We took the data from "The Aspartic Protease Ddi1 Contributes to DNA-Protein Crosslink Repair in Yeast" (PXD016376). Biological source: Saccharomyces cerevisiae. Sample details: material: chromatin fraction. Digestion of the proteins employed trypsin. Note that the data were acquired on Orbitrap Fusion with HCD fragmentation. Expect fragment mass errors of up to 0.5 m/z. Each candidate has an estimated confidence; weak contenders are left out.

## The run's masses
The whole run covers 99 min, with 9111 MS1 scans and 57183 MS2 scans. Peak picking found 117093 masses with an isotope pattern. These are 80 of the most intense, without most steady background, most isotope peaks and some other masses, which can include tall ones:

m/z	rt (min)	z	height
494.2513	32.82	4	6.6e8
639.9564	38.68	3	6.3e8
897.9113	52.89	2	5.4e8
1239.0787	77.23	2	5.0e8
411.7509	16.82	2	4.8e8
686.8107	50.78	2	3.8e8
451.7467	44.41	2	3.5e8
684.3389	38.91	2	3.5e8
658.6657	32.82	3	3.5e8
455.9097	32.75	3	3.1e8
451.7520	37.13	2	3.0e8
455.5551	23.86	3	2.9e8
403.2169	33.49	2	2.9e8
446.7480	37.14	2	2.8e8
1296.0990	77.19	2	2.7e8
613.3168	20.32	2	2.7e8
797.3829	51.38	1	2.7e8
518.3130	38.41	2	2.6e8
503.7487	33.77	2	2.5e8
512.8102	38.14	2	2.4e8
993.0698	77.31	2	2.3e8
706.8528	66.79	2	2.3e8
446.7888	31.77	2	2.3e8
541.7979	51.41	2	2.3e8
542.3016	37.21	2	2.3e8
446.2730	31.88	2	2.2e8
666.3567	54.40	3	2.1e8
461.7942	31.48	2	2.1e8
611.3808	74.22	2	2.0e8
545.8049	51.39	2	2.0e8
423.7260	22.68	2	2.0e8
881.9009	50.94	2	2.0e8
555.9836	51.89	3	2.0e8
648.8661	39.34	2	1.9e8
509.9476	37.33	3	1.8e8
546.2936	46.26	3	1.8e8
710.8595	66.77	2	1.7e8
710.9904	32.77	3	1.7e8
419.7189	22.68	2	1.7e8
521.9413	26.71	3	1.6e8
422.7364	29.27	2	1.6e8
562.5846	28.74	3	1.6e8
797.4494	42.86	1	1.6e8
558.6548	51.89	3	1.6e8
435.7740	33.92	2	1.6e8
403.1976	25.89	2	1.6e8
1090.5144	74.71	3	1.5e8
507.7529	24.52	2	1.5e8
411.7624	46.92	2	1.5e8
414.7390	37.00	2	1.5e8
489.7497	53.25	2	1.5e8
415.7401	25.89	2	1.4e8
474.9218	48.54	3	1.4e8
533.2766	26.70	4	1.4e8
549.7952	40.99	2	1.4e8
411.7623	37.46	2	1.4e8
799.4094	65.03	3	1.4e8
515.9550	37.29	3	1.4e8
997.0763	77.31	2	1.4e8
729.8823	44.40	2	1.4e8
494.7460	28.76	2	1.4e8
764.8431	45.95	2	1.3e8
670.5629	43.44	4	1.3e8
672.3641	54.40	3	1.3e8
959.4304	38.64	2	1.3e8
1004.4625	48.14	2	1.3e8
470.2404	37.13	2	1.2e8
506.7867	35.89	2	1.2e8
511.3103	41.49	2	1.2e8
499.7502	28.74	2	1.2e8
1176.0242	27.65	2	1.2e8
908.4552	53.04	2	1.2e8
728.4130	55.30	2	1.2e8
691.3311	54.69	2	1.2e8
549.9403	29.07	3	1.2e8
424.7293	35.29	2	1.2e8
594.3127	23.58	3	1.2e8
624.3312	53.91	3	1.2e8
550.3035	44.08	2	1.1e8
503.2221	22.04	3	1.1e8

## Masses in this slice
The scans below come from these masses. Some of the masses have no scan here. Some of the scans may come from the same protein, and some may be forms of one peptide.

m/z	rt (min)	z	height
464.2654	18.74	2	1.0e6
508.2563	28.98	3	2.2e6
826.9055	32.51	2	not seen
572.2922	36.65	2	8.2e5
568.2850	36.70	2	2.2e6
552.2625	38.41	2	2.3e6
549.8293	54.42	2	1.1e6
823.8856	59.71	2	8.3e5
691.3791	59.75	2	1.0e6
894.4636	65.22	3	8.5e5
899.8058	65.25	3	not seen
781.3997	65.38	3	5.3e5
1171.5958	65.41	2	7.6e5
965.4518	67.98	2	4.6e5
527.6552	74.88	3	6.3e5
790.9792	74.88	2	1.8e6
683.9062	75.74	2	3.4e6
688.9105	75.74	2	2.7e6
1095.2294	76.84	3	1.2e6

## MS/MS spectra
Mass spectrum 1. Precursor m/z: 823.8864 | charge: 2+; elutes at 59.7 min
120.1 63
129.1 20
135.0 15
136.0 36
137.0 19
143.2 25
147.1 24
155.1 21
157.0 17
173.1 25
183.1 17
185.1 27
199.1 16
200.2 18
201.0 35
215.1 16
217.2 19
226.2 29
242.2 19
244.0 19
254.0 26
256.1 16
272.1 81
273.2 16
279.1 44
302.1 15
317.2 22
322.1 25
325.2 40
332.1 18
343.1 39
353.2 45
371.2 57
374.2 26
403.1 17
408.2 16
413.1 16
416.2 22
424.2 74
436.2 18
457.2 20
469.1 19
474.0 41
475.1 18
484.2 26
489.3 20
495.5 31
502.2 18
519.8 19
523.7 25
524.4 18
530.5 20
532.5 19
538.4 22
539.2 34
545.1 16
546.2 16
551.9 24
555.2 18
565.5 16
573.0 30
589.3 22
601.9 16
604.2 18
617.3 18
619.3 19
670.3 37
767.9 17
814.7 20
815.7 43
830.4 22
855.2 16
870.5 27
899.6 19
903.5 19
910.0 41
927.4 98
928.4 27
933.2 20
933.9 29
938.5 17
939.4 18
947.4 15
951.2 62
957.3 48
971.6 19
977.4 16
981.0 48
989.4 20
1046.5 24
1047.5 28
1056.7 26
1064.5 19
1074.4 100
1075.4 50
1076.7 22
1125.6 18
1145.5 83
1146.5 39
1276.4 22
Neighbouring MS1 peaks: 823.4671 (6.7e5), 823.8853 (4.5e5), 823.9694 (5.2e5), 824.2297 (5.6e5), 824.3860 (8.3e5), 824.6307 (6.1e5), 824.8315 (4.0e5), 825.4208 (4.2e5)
Peak assignments: [(155.1, "y1"), (424.2, "y4"), (539.2, "y5"), (670.3, "y6"), (870.5, "y8"), (927.4, "y9"), (1074.4, "y10"), (1145.5, "y11"), (1276.4, "y12"), (201.0, "b2"), (272.1, "b3"), (371.2, "b4"), (502.2, "b5"), (977.4, "b10"), (183.1, "b2-H2O"), (254.0, "b3-H2O"), (353.2, "b4-H2O"), (484.2, "b5-H2O"), (555.2, "b6-H2O"), (173.1, "a2"), (244.0, "a3"), (343.1, "a4"), (814.7, "parent-H2O++"), (120.1, "Imm-F"), (928.4, "y9 isotope"), (1075.4, "y10 isotope"), (1146.5, "y11 isotope")]
Match: EAAVMAFGSIMDGPDK(+8) (confidence 0.99)

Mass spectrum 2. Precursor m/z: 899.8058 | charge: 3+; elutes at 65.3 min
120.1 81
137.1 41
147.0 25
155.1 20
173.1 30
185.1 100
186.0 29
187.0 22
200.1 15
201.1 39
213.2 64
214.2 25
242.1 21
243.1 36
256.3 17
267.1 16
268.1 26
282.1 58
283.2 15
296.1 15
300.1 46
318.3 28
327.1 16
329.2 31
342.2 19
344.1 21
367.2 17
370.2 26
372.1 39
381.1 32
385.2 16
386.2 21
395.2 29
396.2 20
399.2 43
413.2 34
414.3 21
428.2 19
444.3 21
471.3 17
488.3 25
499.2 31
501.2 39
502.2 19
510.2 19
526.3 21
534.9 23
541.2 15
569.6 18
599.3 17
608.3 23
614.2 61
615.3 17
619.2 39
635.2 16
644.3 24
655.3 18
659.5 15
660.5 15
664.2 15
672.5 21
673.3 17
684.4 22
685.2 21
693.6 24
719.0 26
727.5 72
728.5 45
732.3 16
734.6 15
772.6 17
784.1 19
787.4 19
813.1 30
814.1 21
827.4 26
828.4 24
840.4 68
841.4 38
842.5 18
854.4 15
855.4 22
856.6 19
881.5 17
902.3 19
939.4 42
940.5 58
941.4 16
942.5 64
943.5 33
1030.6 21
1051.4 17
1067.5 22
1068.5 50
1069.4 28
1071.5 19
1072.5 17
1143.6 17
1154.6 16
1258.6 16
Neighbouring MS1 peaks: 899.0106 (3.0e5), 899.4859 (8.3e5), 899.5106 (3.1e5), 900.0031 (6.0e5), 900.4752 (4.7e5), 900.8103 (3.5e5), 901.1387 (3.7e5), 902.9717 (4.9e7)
Peak assignments: [(155.1, "y1"), (256.3, "y2"), (370.2, "y3"), (499.2, "y4"), (614.2, "y5"), (840.4, "y7"), (939.4, "y8"), (1067.5, "y9"), (1154.6, "y10"), (827.4, "b7"), (940.5, "b8"), (1068.5, "b9"), (534.9, "b9++"), (608.3, "b10++"), (672.5, "b12++"), (772.6, "b14++"), (137.1, "y1-H2O"), (1051.4, "b9-NH3"), (1258.6, "a11"), (120.1, "Imm-F"), (615.3, "y5 isotope"), (841.4, "y7 isotope"), (941.4, "b8 isotope"), (1069.4, "b9 isotope")]
Match: K(+8)LSNDNFLQFAGLSSQVLIDENTK(+8) (confidence 0.99)

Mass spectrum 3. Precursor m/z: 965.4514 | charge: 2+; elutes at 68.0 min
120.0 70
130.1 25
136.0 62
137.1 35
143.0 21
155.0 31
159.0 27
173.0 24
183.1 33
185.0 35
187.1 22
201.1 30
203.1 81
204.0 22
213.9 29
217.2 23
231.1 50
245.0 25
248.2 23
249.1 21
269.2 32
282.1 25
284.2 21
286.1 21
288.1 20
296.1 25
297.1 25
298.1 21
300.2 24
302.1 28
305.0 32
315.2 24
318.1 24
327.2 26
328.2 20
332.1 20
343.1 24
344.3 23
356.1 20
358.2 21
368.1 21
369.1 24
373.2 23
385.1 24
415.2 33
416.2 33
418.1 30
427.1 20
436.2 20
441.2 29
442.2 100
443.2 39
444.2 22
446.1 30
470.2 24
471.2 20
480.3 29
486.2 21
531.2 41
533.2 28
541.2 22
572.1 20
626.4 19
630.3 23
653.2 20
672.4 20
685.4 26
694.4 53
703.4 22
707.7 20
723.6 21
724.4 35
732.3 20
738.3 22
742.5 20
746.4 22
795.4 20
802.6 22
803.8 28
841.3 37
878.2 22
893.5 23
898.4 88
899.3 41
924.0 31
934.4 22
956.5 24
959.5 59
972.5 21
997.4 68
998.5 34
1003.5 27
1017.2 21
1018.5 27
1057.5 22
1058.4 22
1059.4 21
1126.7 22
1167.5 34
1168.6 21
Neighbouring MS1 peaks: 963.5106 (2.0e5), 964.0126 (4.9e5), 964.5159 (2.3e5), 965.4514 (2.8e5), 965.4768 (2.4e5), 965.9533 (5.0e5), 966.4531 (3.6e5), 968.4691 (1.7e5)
Peak assignments: [(155.0, "y1"), (269.2, "y2"), (416.2, "y3"), (531.2, "y4"), (694.4, "y5"), (841.3, "y6"), (898.4, "y7"), (997.4, "y8"), (1167.5, "y10"), (231.1, "b2"), (318.1, "b3"), (630.3, "b6-H2O"), (203.1, "a2"), (956.5, "parent-H2O++"), (120.0, "Imm-F"), (136.0, "Imm-Y"), (899.3, "y7 isotope"), (998.5, "y8 isotope"), (1168.6, "y10 isotope")]
Match: MVSC(cam)GLDGIVGFYDFNK(+8) (confidence 0.99)

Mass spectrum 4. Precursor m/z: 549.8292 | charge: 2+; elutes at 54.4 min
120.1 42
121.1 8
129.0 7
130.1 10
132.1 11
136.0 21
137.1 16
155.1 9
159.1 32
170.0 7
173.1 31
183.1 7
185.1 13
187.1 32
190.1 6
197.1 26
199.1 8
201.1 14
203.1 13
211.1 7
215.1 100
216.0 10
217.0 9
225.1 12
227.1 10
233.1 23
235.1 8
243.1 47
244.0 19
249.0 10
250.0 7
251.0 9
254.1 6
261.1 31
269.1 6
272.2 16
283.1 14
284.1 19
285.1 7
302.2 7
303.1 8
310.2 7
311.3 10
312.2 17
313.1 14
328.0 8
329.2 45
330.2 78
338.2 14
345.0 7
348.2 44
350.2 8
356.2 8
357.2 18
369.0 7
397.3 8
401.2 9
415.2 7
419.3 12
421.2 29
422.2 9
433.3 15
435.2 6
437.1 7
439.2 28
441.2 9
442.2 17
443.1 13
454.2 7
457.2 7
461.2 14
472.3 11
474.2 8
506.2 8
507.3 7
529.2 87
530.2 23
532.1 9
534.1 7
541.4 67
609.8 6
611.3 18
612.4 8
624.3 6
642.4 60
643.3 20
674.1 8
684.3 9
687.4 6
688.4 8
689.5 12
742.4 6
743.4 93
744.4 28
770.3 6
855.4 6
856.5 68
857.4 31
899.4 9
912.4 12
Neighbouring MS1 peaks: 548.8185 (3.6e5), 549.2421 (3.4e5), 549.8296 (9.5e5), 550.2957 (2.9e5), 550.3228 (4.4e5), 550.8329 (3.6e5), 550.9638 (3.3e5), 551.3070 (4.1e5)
Peak assignments: [(272.2, "y2"), (329.2, "y3"), (442.2, "y4"), (529.2, "y5"), (642.4, "y6"), (743.4, "y7"), (856.5, "y8"), (243.1, "b2"), (356.2, "b3"), (457.2, "b4"), (770.3, "b7"), (254.1, "y2-H2O"), (312.2, "y3-NH3"), (225.1, "b2-H2O"), (338.2, "b3-H2O"), (439.2, "b4-H2O"), (215.1, "a2"), (742.4, "a7"), (530.2, "y5 isotope"), (643.3, "y6 isotope"), (744.4, "y7 isotope"), (857.4, "y8 isotope")]
Match: ELLTLSIGPR (confidence 0.99)

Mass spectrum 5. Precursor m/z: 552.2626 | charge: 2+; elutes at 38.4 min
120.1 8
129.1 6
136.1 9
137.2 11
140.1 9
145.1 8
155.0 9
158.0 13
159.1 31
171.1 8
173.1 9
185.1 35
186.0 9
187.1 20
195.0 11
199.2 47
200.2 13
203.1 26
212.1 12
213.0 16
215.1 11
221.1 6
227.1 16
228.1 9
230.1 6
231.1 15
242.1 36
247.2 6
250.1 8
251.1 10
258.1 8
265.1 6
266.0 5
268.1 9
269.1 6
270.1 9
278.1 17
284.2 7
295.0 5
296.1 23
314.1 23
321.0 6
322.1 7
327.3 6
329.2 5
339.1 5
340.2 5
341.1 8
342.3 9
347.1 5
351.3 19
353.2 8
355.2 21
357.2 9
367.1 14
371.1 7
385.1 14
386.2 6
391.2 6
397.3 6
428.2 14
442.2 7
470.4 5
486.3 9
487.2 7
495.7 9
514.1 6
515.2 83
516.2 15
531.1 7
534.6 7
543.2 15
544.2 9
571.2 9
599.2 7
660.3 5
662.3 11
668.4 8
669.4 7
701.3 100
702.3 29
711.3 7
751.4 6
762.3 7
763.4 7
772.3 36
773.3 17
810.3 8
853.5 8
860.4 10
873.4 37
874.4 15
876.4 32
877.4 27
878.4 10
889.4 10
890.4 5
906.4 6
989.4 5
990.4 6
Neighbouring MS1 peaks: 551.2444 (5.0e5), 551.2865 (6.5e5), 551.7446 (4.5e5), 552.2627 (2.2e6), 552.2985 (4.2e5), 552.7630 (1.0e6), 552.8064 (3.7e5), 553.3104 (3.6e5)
Peak assignments: [(185.1, "y1"), (242.1, "y2"), (355.2, "y3"), (515.2, "y4"), (258.1, "y4++"), (701.3, "y5"), (351.3, "y5++"), (772.3, "y6"), (873.4, "y7"), (231.1, "b2"), (213.0, "b2-H2O"), (314.1, "b3-H2O"), (385.1, "b4-H2O"), (571.2, "b5-H2O"), (203.1, "a2"), (543.2, "parent-H2O++"), (159.1, "Imm-W"), (516.2, "y4 isotope"), (702.3, "y5 isotope"), (773.3, "y6 isotope"), (874.4, "y7 isotope")]
Match: ETTAWC(cam)IGR(+10) (confidence 0.99)

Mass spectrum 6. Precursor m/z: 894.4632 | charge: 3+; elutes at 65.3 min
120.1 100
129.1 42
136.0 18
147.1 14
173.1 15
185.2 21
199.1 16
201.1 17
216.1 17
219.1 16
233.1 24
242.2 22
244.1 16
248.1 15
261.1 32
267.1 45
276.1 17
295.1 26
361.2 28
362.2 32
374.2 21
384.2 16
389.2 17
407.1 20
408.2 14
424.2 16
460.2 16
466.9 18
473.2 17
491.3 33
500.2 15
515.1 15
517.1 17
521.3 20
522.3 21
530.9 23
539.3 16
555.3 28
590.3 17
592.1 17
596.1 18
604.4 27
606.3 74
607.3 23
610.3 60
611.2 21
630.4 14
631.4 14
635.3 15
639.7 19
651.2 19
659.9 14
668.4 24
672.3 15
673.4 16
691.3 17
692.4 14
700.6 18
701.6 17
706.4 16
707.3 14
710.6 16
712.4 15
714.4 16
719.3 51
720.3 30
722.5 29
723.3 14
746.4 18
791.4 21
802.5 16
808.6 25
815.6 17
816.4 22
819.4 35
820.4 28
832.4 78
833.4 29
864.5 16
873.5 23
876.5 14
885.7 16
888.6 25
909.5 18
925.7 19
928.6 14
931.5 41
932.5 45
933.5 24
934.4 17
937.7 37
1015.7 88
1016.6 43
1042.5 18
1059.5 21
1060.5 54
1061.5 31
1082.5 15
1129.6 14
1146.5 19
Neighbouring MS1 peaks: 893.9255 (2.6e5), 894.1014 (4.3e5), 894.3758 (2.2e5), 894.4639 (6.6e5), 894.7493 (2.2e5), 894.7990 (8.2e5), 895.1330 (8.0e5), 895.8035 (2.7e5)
Peak assignments: [(147.1, "y1"), (248.1, "y2"), (362.2, "y3"), (491.3, "y4"), (606.3, "y5"), (719.3, "y6"), (832.4, "y7"), (931.5, "y8"), (1059.5, "y9"), (1146.5, "y10"), (242.2, "b2"), (672.3, "b6"), (819.4, "b7"), (932.5, "b8"), (1060.5, "b9"), (604.4, "b10++"), (668.4, "b12++"), (925.7, "b17++"), (129.1, "y1-H2O"), (473.2, "y4-H2O"), (1129.6, "y10-NH3"), (791.4, "a7"), (120.1, "Imm-F"), (607.3, "y5 isotope"), (720.3, "y6 isotope"), (833.4, "y7 isotope"), (933.5, "b8 isotope"), (1061.5, "b9 isotope")]
Match: KLSNDNFLQFAGLSSQVLIDENTK (confidence 0.99)

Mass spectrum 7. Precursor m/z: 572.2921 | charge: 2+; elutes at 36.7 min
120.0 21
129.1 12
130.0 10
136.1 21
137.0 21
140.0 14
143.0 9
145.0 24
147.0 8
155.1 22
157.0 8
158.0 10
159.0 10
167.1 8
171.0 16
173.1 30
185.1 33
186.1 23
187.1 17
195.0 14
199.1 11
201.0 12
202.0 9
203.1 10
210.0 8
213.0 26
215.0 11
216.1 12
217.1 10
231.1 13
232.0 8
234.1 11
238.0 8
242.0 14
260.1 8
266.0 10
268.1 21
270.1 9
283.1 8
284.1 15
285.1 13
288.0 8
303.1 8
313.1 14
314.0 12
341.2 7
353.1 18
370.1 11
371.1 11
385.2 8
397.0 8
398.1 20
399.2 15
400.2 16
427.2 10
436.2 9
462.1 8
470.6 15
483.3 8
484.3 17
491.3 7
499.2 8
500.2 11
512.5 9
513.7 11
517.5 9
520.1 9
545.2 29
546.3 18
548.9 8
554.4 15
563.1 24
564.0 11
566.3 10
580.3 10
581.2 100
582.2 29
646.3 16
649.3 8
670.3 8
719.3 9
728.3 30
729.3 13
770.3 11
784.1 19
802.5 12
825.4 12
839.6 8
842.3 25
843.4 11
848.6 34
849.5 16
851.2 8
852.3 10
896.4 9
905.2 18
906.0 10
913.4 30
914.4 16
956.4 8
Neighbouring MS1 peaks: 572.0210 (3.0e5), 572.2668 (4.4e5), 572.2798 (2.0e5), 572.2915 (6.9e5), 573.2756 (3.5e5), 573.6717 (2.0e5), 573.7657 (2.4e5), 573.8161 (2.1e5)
Peak assignments: [(155.1, "y1"), (268.1, "y2"), (484.3, "y4"), (581.2, "y5"), (728.3, "y6"), (842.3, "y7"), (913.4, "y8"), (231.1, "b2"), (213.0, "b2-H2O"), (284.1, "b3-H2O"), (398.1, "b4-H2O"), (203.1, "a2"), (120.0, "Imm-F"), (582.2, "y5 isotope"), (729.3, "y6 isotope"), (843.4, "y7 isotope"), (914.4, "y8 isotope")]
Match: ETANFPSELK(+8) (confidence 0.99)

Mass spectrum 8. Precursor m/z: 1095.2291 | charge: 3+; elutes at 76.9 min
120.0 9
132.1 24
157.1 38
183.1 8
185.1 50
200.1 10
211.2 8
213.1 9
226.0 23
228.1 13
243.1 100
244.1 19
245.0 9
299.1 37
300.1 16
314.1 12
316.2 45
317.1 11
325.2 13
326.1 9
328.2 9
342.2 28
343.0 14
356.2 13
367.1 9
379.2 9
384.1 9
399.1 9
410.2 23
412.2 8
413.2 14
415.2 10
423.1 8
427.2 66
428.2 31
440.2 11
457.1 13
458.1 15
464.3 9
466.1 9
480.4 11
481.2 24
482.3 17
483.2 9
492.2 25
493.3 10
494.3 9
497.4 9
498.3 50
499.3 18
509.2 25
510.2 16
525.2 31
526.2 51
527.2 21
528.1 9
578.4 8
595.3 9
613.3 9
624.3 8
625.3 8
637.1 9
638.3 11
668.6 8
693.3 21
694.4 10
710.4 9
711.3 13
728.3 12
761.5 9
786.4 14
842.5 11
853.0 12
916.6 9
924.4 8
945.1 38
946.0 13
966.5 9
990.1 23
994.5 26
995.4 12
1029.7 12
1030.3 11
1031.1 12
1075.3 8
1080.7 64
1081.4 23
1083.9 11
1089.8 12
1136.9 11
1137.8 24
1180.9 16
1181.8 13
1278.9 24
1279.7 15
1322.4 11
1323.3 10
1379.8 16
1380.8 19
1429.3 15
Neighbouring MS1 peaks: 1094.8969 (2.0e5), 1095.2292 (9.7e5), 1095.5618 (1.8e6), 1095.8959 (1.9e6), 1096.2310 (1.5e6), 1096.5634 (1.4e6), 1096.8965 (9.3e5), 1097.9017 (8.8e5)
Peak assignments: [(498.3, "y3"), (613.3, "y4"), (693.3, "y11++"), (786.4, "y13++"), (916.6, "y15++"), (945.1, "y16++"), (994.5, "y17++"), (1030.3, "y18++"), (1080.7, "y19++"), (1180.9, "y21++"), (1278.9, "y23++"), (1322.4, "y24++"), (1379.8, "y25++"), (1429.3, "y26++"), (299.1, "b3"), (427.2, "b4"), (526.2, "b5"), (728.3, "b7"), (924.4, "b9"), (481.2, "y3-NH3"), (595.3, "y4-H2O"), (966.5, "y7-H2O"), (410.2, "b4-NH3"), (509.2, "b5-NH3"), (624.3, "b6-NH3"), (157.1, "a2"), (185.1, "y1 or b2"), (120.0, "Imm-F"), (499.3, "y3 isotope"), (527.2, "b5 isotope")]
Match: ALNQVDSPVSITAVGFIADISNSLEEDFR(+10)R(+10) (confidence 0.99)

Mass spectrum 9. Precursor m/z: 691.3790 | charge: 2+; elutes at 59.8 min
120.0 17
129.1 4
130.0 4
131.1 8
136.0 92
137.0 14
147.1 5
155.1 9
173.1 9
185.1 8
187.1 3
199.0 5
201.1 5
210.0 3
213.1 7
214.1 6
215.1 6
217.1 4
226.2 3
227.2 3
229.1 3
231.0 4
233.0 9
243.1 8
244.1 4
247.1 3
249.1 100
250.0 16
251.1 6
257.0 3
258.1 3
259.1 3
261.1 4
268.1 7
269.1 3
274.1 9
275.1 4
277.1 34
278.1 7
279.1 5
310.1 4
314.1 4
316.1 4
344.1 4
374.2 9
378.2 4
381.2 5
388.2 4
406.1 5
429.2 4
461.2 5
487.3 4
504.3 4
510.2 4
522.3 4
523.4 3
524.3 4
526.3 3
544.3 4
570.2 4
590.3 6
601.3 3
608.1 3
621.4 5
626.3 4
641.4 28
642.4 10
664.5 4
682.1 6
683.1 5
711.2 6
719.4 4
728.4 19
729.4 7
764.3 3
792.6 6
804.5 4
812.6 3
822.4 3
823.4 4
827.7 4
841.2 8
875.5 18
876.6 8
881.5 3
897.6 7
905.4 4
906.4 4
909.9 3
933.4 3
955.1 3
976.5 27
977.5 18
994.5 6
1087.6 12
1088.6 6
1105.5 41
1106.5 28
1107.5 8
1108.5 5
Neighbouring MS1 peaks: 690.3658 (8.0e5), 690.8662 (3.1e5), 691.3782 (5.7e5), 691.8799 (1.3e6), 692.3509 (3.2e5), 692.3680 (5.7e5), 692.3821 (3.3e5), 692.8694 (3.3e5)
Peak assignments: [(155.1, "y1"), (268.1, "y2"), (381.2, "y3"), (544.3, "y4"), (641.4, "y5"), (728.4, "y6"), (875.5, "y7"), (976.5, "y8"), (1105.5, "y9"), (277.1, "b2"), (406.1, "b3"), (526.3, "y4-H2O"), (1087.6, "y9-H2O"), (259.1, "b2-H2O"), (388.2, "b3-H2O"), (249.1, "a2"), (378.2, "a3"), (120.0, "Imm-F"), (642.4, "y5 isotope"), (729.4, "y6 isotope"), (876.6, "y7 isotope"), (977.5, "y8 isotope"), (1106.5, "y9 isotope")]
Match: YLETFSPYLLK(+8) (confidence 0.99)

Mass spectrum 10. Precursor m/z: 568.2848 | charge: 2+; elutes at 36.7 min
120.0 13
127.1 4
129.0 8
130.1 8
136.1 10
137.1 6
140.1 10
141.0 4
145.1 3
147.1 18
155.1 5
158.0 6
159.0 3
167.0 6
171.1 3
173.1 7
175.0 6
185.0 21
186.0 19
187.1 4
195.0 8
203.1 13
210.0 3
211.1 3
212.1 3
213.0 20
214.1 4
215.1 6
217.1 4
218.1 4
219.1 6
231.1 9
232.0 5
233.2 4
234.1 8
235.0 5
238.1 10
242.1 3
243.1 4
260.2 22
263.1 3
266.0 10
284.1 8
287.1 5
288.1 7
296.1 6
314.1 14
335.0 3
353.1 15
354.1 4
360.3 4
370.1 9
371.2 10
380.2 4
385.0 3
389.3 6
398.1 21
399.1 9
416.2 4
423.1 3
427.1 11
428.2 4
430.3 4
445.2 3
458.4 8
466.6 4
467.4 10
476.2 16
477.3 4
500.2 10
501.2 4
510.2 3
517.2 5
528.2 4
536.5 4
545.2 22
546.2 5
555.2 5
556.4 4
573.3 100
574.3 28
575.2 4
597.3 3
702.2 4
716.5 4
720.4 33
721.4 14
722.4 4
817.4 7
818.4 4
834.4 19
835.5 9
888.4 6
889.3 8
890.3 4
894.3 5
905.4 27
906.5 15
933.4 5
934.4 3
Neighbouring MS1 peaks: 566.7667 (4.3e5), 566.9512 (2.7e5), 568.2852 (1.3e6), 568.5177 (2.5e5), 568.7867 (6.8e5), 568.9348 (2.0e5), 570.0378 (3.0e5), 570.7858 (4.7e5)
Against scan 7, the neutral mass is about 8.01 Da lighter. Recurring here: scan 7's b2. Moved by the same mass: that scan's y1 to 147.1, y2 to 260.2, y4 to 476.2, y5 to 573.3, y6 to 720.4.
Peak assignments: [(147.1, "y1"), (260.2, "y2"), (389.3, "y3"), (476.2, "y4"), (573.3, "y5"), (720.4, "y6"), (834.4, "y7"), (905.4, "y8"), (231.1, "b2"), (416.2, "b4"), (130.1, "y1-NH3"), (242.1, "y2-H2O"), (371.2, "y3-H2O"), (555.2, "y5-H2O"), (817.4, "y7-NH3"), (888.4, "y8-NH3"), (213.0, "b2-H2O"), (284.1, "b3-H2O"), (398.1, "b4-H2O"), (545.2, "b5-H2O"), (203.1, "a2"), (120.0, "Imm-F"), (477.3, "y4 isotope"), (574.3, "y5 isotope"), (721.4, "y6 isotope"), (818.4, "y7-NH3 isotope"), (835.5, "y7 isotope"), (906.5, "y8 isotope")]
Match: ETANFPSELK (confidence 0.99)

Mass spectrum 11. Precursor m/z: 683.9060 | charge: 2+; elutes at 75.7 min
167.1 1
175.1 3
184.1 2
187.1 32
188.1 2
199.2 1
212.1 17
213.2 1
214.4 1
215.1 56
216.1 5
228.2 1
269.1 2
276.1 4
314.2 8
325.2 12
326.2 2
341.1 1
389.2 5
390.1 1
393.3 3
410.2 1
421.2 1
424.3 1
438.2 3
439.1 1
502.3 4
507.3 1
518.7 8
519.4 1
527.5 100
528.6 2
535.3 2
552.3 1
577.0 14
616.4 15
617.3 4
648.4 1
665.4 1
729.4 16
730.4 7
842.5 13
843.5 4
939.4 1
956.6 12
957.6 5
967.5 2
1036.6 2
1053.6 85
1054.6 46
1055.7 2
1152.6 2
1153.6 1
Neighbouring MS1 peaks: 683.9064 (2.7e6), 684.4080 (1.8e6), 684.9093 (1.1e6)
Peak assignments: [(175.1, "y1"), (276.1, "y2"), (389.2, "y3"), (502.3, "y4"), (616.4, "y5"), (729.4, "y6"), (842.5, "y7"), (956.6, "y8"), (1053.6, "y9"), (527.5, "y9++"), (1152.6, "y10"), (577.0, "y10++"), (215.1, "b2"), (314.2, "b3"), (393.3, "b4-H2O"), (187.1, "a2"), (390.1, "y3 isotope"), (617.3, "y5 isotope"), (730.4, "y6 isotope"), (843.5, "y7 isotope"), (957.6, "y8 isotope"), (1054.6, "y9 isotope"), (1153.6, "y10 isotope")]
Match: DVVPNLLNLLTR (confidence 0.99)

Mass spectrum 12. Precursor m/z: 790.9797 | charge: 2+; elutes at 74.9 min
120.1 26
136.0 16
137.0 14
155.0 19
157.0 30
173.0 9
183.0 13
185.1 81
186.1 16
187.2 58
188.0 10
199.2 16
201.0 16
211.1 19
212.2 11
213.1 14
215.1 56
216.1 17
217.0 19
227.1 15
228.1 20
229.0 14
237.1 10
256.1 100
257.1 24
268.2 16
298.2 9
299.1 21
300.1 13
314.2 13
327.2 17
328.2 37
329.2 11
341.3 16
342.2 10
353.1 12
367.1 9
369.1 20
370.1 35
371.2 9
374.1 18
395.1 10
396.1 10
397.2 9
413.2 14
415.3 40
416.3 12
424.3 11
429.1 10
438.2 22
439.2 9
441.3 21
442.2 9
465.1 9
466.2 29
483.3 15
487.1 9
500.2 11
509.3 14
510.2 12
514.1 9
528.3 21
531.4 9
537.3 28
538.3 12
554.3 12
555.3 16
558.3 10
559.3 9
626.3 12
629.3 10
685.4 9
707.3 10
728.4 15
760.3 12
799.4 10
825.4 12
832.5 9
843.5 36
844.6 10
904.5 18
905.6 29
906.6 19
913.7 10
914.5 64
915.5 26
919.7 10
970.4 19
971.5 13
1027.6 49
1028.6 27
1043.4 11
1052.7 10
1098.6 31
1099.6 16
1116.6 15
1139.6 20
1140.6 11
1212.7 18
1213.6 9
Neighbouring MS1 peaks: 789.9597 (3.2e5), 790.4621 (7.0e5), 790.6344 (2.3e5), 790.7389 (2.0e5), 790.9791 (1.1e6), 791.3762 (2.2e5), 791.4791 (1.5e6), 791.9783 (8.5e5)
Peak assignments: [(155.0, "y1"), (268.2, "y2"), (415.3, "y3"), (528.3, "y4"), (728.4, "y6"), (843.5, "y7"), (914.5, "y8"), (1027.6, "y9"), (1098.6, "y10"), (1212.7, "y11"), (185.1, "b2"), (256.1, "b3"), (369.1, "b4"), (483.3, "b5"), (554.3, "b6"), (466.2, "b5-NH3"), (537.3, "b6-NH3"), (157.0, "a2"), (228.1, "a3"), (120.1, "Imm-F"), (416.3, "y3 isotope"), (538.3, "b6-NH3 isotope"), (844.6, "y7 isotope"), (915.5, "y8 isotope"), (1028.6, "y9 isotope"), (1099.6, "y10 isotope"), (1213.6, "y11 isotope")]
Match: LAALNALADSLIFIK(+8) (confidence 0.99)

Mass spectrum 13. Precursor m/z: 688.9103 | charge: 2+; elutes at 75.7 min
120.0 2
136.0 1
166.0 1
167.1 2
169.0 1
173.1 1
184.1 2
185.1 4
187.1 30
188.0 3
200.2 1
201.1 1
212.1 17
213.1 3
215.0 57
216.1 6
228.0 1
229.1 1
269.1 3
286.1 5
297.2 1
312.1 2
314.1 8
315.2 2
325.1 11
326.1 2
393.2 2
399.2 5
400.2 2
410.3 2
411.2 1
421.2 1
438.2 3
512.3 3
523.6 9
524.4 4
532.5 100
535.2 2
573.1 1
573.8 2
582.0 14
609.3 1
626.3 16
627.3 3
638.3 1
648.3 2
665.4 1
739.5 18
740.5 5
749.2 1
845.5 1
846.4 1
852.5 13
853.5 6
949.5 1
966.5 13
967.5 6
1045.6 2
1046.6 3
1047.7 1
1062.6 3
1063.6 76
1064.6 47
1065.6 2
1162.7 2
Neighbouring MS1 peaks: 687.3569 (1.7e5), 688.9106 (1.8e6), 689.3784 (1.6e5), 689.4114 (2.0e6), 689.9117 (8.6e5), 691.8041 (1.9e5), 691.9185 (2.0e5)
Relative to scan 11, this peptide measures about 10.01 Da heavier. The peaks in common include that scan's b2 and b3. Shifted by that mass: scan 11's y1 to 185.1, y3 to 399.2, y4 to 512.3, y5 to 626.3, y6 to 739.5.
Peak assignments: [(185.1, "y1"), (399.2, "y3"), (512.3, "y4"), (626.3, "y5"), (739.5, "y6"), (852.5, "y7"), (966.5, "y8"), (1063.6, "y9"), (532.5, "y9++"), (582.0, "y10++"), (215.0, "b2"), (314.1, "b3"), (638.3, "b6"), (269.1, "y2-NH3"), (1046.6, "y9-NH3"), (393.2, "b4-H2O"), (187.1, "a2"), (400.2, "y3 isotope"), (627.3, "y5 isotope"), (740.5, "y6 isotope"), (853.5, "y7 isotope"), (967.5, "y8 isotope"), (1047.7, "y9-NH3 isotope"), (1064.6, "y9 isotope")]
Match: DVVPNLLNLLTR(+10) (confidence 0.99)

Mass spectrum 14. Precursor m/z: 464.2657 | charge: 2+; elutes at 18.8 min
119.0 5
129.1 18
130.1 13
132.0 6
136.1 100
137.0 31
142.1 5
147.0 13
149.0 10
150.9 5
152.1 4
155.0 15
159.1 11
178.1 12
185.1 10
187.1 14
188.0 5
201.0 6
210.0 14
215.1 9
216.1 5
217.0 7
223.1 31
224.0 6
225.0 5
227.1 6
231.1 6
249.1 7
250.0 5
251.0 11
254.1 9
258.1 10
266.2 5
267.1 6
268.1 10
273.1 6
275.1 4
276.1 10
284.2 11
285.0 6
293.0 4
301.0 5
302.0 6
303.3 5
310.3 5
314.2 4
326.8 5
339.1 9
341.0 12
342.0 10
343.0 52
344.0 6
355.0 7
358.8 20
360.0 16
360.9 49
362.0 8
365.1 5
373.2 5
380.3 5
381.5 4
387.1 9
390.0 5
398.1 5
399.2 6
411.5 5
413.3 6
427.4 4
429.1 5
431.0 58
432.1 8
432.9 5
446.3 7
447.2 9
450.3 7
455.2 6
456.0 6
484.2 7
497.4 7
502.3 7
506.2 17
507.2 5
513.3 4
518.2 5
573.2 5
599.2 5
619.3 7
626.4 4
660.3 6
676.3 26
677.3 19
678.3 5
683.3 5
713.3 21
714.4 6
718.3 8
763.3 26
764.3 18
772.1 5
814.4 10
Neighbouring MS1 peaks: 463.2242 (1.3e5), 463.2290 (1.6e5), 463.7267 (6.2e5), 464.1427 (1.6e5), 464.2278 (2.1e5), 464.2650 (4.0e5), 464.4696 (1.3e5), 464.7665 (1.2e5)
Peak assignments: [(155.0, "y1"), (268.1, "y2"), (626.4, "y5"), (713.3, "y6"), (814.4, "y7"), (215.1, "b2"), (302.0, "b3"), (431.0, "b4"), (660.3, "b6"), (284.2, "b3-H2O"), (187.1, "a2"), (432.1, "b4 isotope"), (714.4, "y6 isotope")]
Match: LTSETQLK(+8) (confidence 0.70)

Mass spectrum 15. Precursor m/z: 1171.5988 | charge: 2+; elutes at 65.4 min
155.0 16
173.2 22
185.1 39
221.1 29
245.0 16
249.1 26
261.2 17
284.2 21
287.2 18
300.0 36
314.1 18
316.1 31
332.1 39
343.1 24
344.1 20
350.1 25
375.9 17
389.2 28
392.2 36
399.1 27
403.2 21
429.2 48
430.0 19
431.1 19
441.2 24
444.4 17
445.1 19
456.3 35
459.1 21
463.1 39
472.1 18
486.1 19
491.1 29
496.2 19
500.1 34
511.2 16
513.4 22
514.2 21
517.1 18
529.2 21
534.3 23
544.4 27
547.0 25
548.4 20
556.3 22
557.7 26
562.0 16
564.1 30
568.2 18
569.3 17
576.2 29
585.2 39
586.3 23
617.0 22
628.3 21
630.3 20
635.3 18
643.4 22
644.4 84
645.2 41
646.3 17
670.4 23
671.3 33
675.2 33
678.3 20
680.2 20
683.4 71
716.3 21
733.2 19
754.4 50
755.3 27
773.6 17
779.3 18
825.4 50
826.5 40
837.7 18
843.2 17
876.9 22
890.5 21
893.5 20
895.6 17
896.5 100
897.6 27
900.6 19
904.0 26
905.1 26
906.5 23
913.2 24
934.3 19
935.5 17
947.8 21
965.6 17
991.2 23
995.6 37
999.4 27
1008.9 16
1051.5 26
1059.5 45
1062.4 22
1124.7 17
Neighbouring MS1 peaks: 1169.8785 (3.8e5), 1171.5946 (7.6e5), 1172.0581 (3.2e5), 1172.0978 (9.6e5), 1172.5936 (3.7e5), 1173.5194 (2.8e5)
Peak assignments: [(399.1, "y3"), (513.4, "y4"), (683.4, "y6"), (754.4, "y7"), (825.4, "y8"), (896.5, "y9"), (995.6, "y10"), (1124.7, "y11"), (300.0, "b3"), (429.2, "b4"), (576.2, "b5"), (675.2, "b6"), (934.3, "b9"), (496.2, "y4-NH3"), (185.1, "y1 or b2"), (430.0, "b4 isotope"), (755.3, "y7 isotope"), (897.6, "y9 isotope")]
Match: IADEFVSDGVANEVAAAGINTIR(+10) (confidence 0.99)

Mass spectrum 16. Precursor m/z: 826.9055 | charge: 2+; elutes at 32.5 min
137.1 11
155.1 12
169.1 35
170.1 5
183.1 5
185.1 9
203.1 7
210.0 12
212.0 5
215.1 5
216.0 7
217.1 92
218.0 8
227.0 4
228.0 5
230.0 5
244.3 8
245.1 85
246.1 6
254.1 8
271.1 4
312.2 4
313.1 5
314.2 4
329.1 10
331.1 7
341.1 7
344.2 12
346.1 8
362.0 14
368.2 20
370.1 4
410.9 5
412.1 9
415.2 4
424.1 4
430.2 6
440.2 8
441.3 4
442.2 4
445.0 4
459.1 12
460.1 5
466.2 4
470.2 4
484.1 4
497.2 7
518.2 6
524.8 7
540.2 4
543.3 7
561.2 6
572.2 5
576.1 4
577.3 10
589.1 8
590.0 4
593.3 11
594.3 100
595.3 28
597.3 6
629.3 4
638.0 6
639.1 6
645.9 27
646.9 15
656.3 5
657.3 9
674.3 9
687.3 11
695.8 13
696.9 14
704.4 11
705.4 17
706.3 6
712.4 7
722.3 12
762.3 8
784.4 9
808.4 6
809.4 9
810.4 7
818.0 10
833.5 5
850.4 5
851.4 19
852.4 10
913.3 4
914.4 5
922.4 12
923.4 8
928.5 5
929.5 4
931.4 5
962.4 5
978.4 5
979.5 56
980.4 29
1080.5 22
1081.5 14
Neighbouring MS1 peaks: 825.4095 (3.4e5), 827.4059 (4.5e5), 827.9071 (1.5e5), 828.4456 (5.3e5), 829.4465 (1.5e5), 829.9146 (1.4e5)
Peak assignments: [(155.1, "y1"), (254.1, "y2"), (368.2, "y3"), (497.2, "y4"), (594.3, "y5"), (722.3, "y6"), (851.4, "y7"), (922.4, "y8"), (979.5, "y9"), (1080.5, "y10"), (245.1, "b2"), (344.2, "b3"), (459.1, "b4"), (674.3, "b6"), (931.4, "b9"), (137.1, "y1-H2O"), (577.3, "y5-NH3"), (704.4, "y6-H2O"), (833.5, "y7-H2O"), (962.4, "y9-NH3"), (227.0, "b2-H2O"), (656.3, "b6-H2O"), (657.3, "b6-NH3"), (784.4, "b8-H2O"), (913.3, "b9-H2O"), (914.4, "b9-NH3"), (217.1, "a2"), (818.0, "parent-H2O++"), (460.1, "b4 isotope"), (595.3, "y5 isotope"), (852.4, "y7 isotope"), (923.4, "y8 isotope"), (980.4, "y9 isotope"), (1081.5, "y10 isotope")]
Match: IMVDNTGAEQPENVK(+8) (confidence 0.99)

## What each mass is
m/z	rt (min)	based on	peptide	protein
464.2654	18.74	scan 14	LTSETQLK(+8) (uncertain)	KAP95, if the peptide is right
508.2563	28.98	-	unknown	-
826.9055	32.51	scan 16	IMVDNTGAEQPENVK(+8)	KAP95
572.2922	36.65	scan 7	ETANFPSELK(+8)	SDA1
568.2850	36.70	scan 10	ETANFPSELK	SDA1
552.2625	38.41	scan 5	ETTAWC(cam)IGR(+10)	KAP95
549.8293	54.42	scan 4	ELLTLSIGPR	UTP21
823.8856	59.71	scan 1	EAAVMAFGSIMDGPDK(+8)	KAP95
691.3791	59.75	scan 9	YLETFSPYLLK(+8)	KAP95
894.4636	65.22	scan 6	KLSNDNFLQFAGLSSQVLIDENTK	KAP95
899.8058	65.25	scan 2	K(+8)LSNDNFLQFAGLSSQVLIDENTK(+8)	KAP95
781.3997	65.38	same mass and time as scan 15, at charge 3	IADEFVSDGVANEVAAAGINTIR(+10)	SDA1
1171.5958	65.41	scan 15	IADEFVSDGVANEVAAAGINTIR(+10)	SDA1
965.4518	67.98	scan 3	MVSC(cam)GLDGIVGFYDFNK(+8)	UTP21
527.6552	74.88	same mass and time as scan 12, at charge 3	LAALNALADSLIFIK(+8)	KAP95
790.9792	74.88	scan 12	LAALNALADSLIFIK(+8)	KAP95
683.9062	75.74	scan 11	DVVPNLLNLLTR	KAP95
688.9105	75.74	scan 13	DVVPNLLNLLTR(+10)	KAP95
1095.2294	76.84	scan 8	ALNQVDSPVSITAVGFIADISNSLEEDFR(+10)R(+10)	KAP95

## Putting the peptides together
- Scans 1, 2, 5, 6, 8, 9, 11, 12, 13 and 16: 8 peptides of Importin subunit beta-1 (KAP95, Q06142). These scans cover residues 31-54, 138-152, 199-213, 324-335, 387-402, 429-437 and 636-676 of its 861 residues. Scan 14 may belong here too.
- Scans 3 and 4: 2 peptides of U3 small nucleolar RNA-associated protein 21 (UTP21, Q06078). These scans cover residues 517-533 and 719-728 of its 939 residues.
- Scans 7, 10 and 15: 2 peptides of Protein SDA1 (SDA1, P53313). These scans cover residues 104-113 and 427-449 of its 767 residues.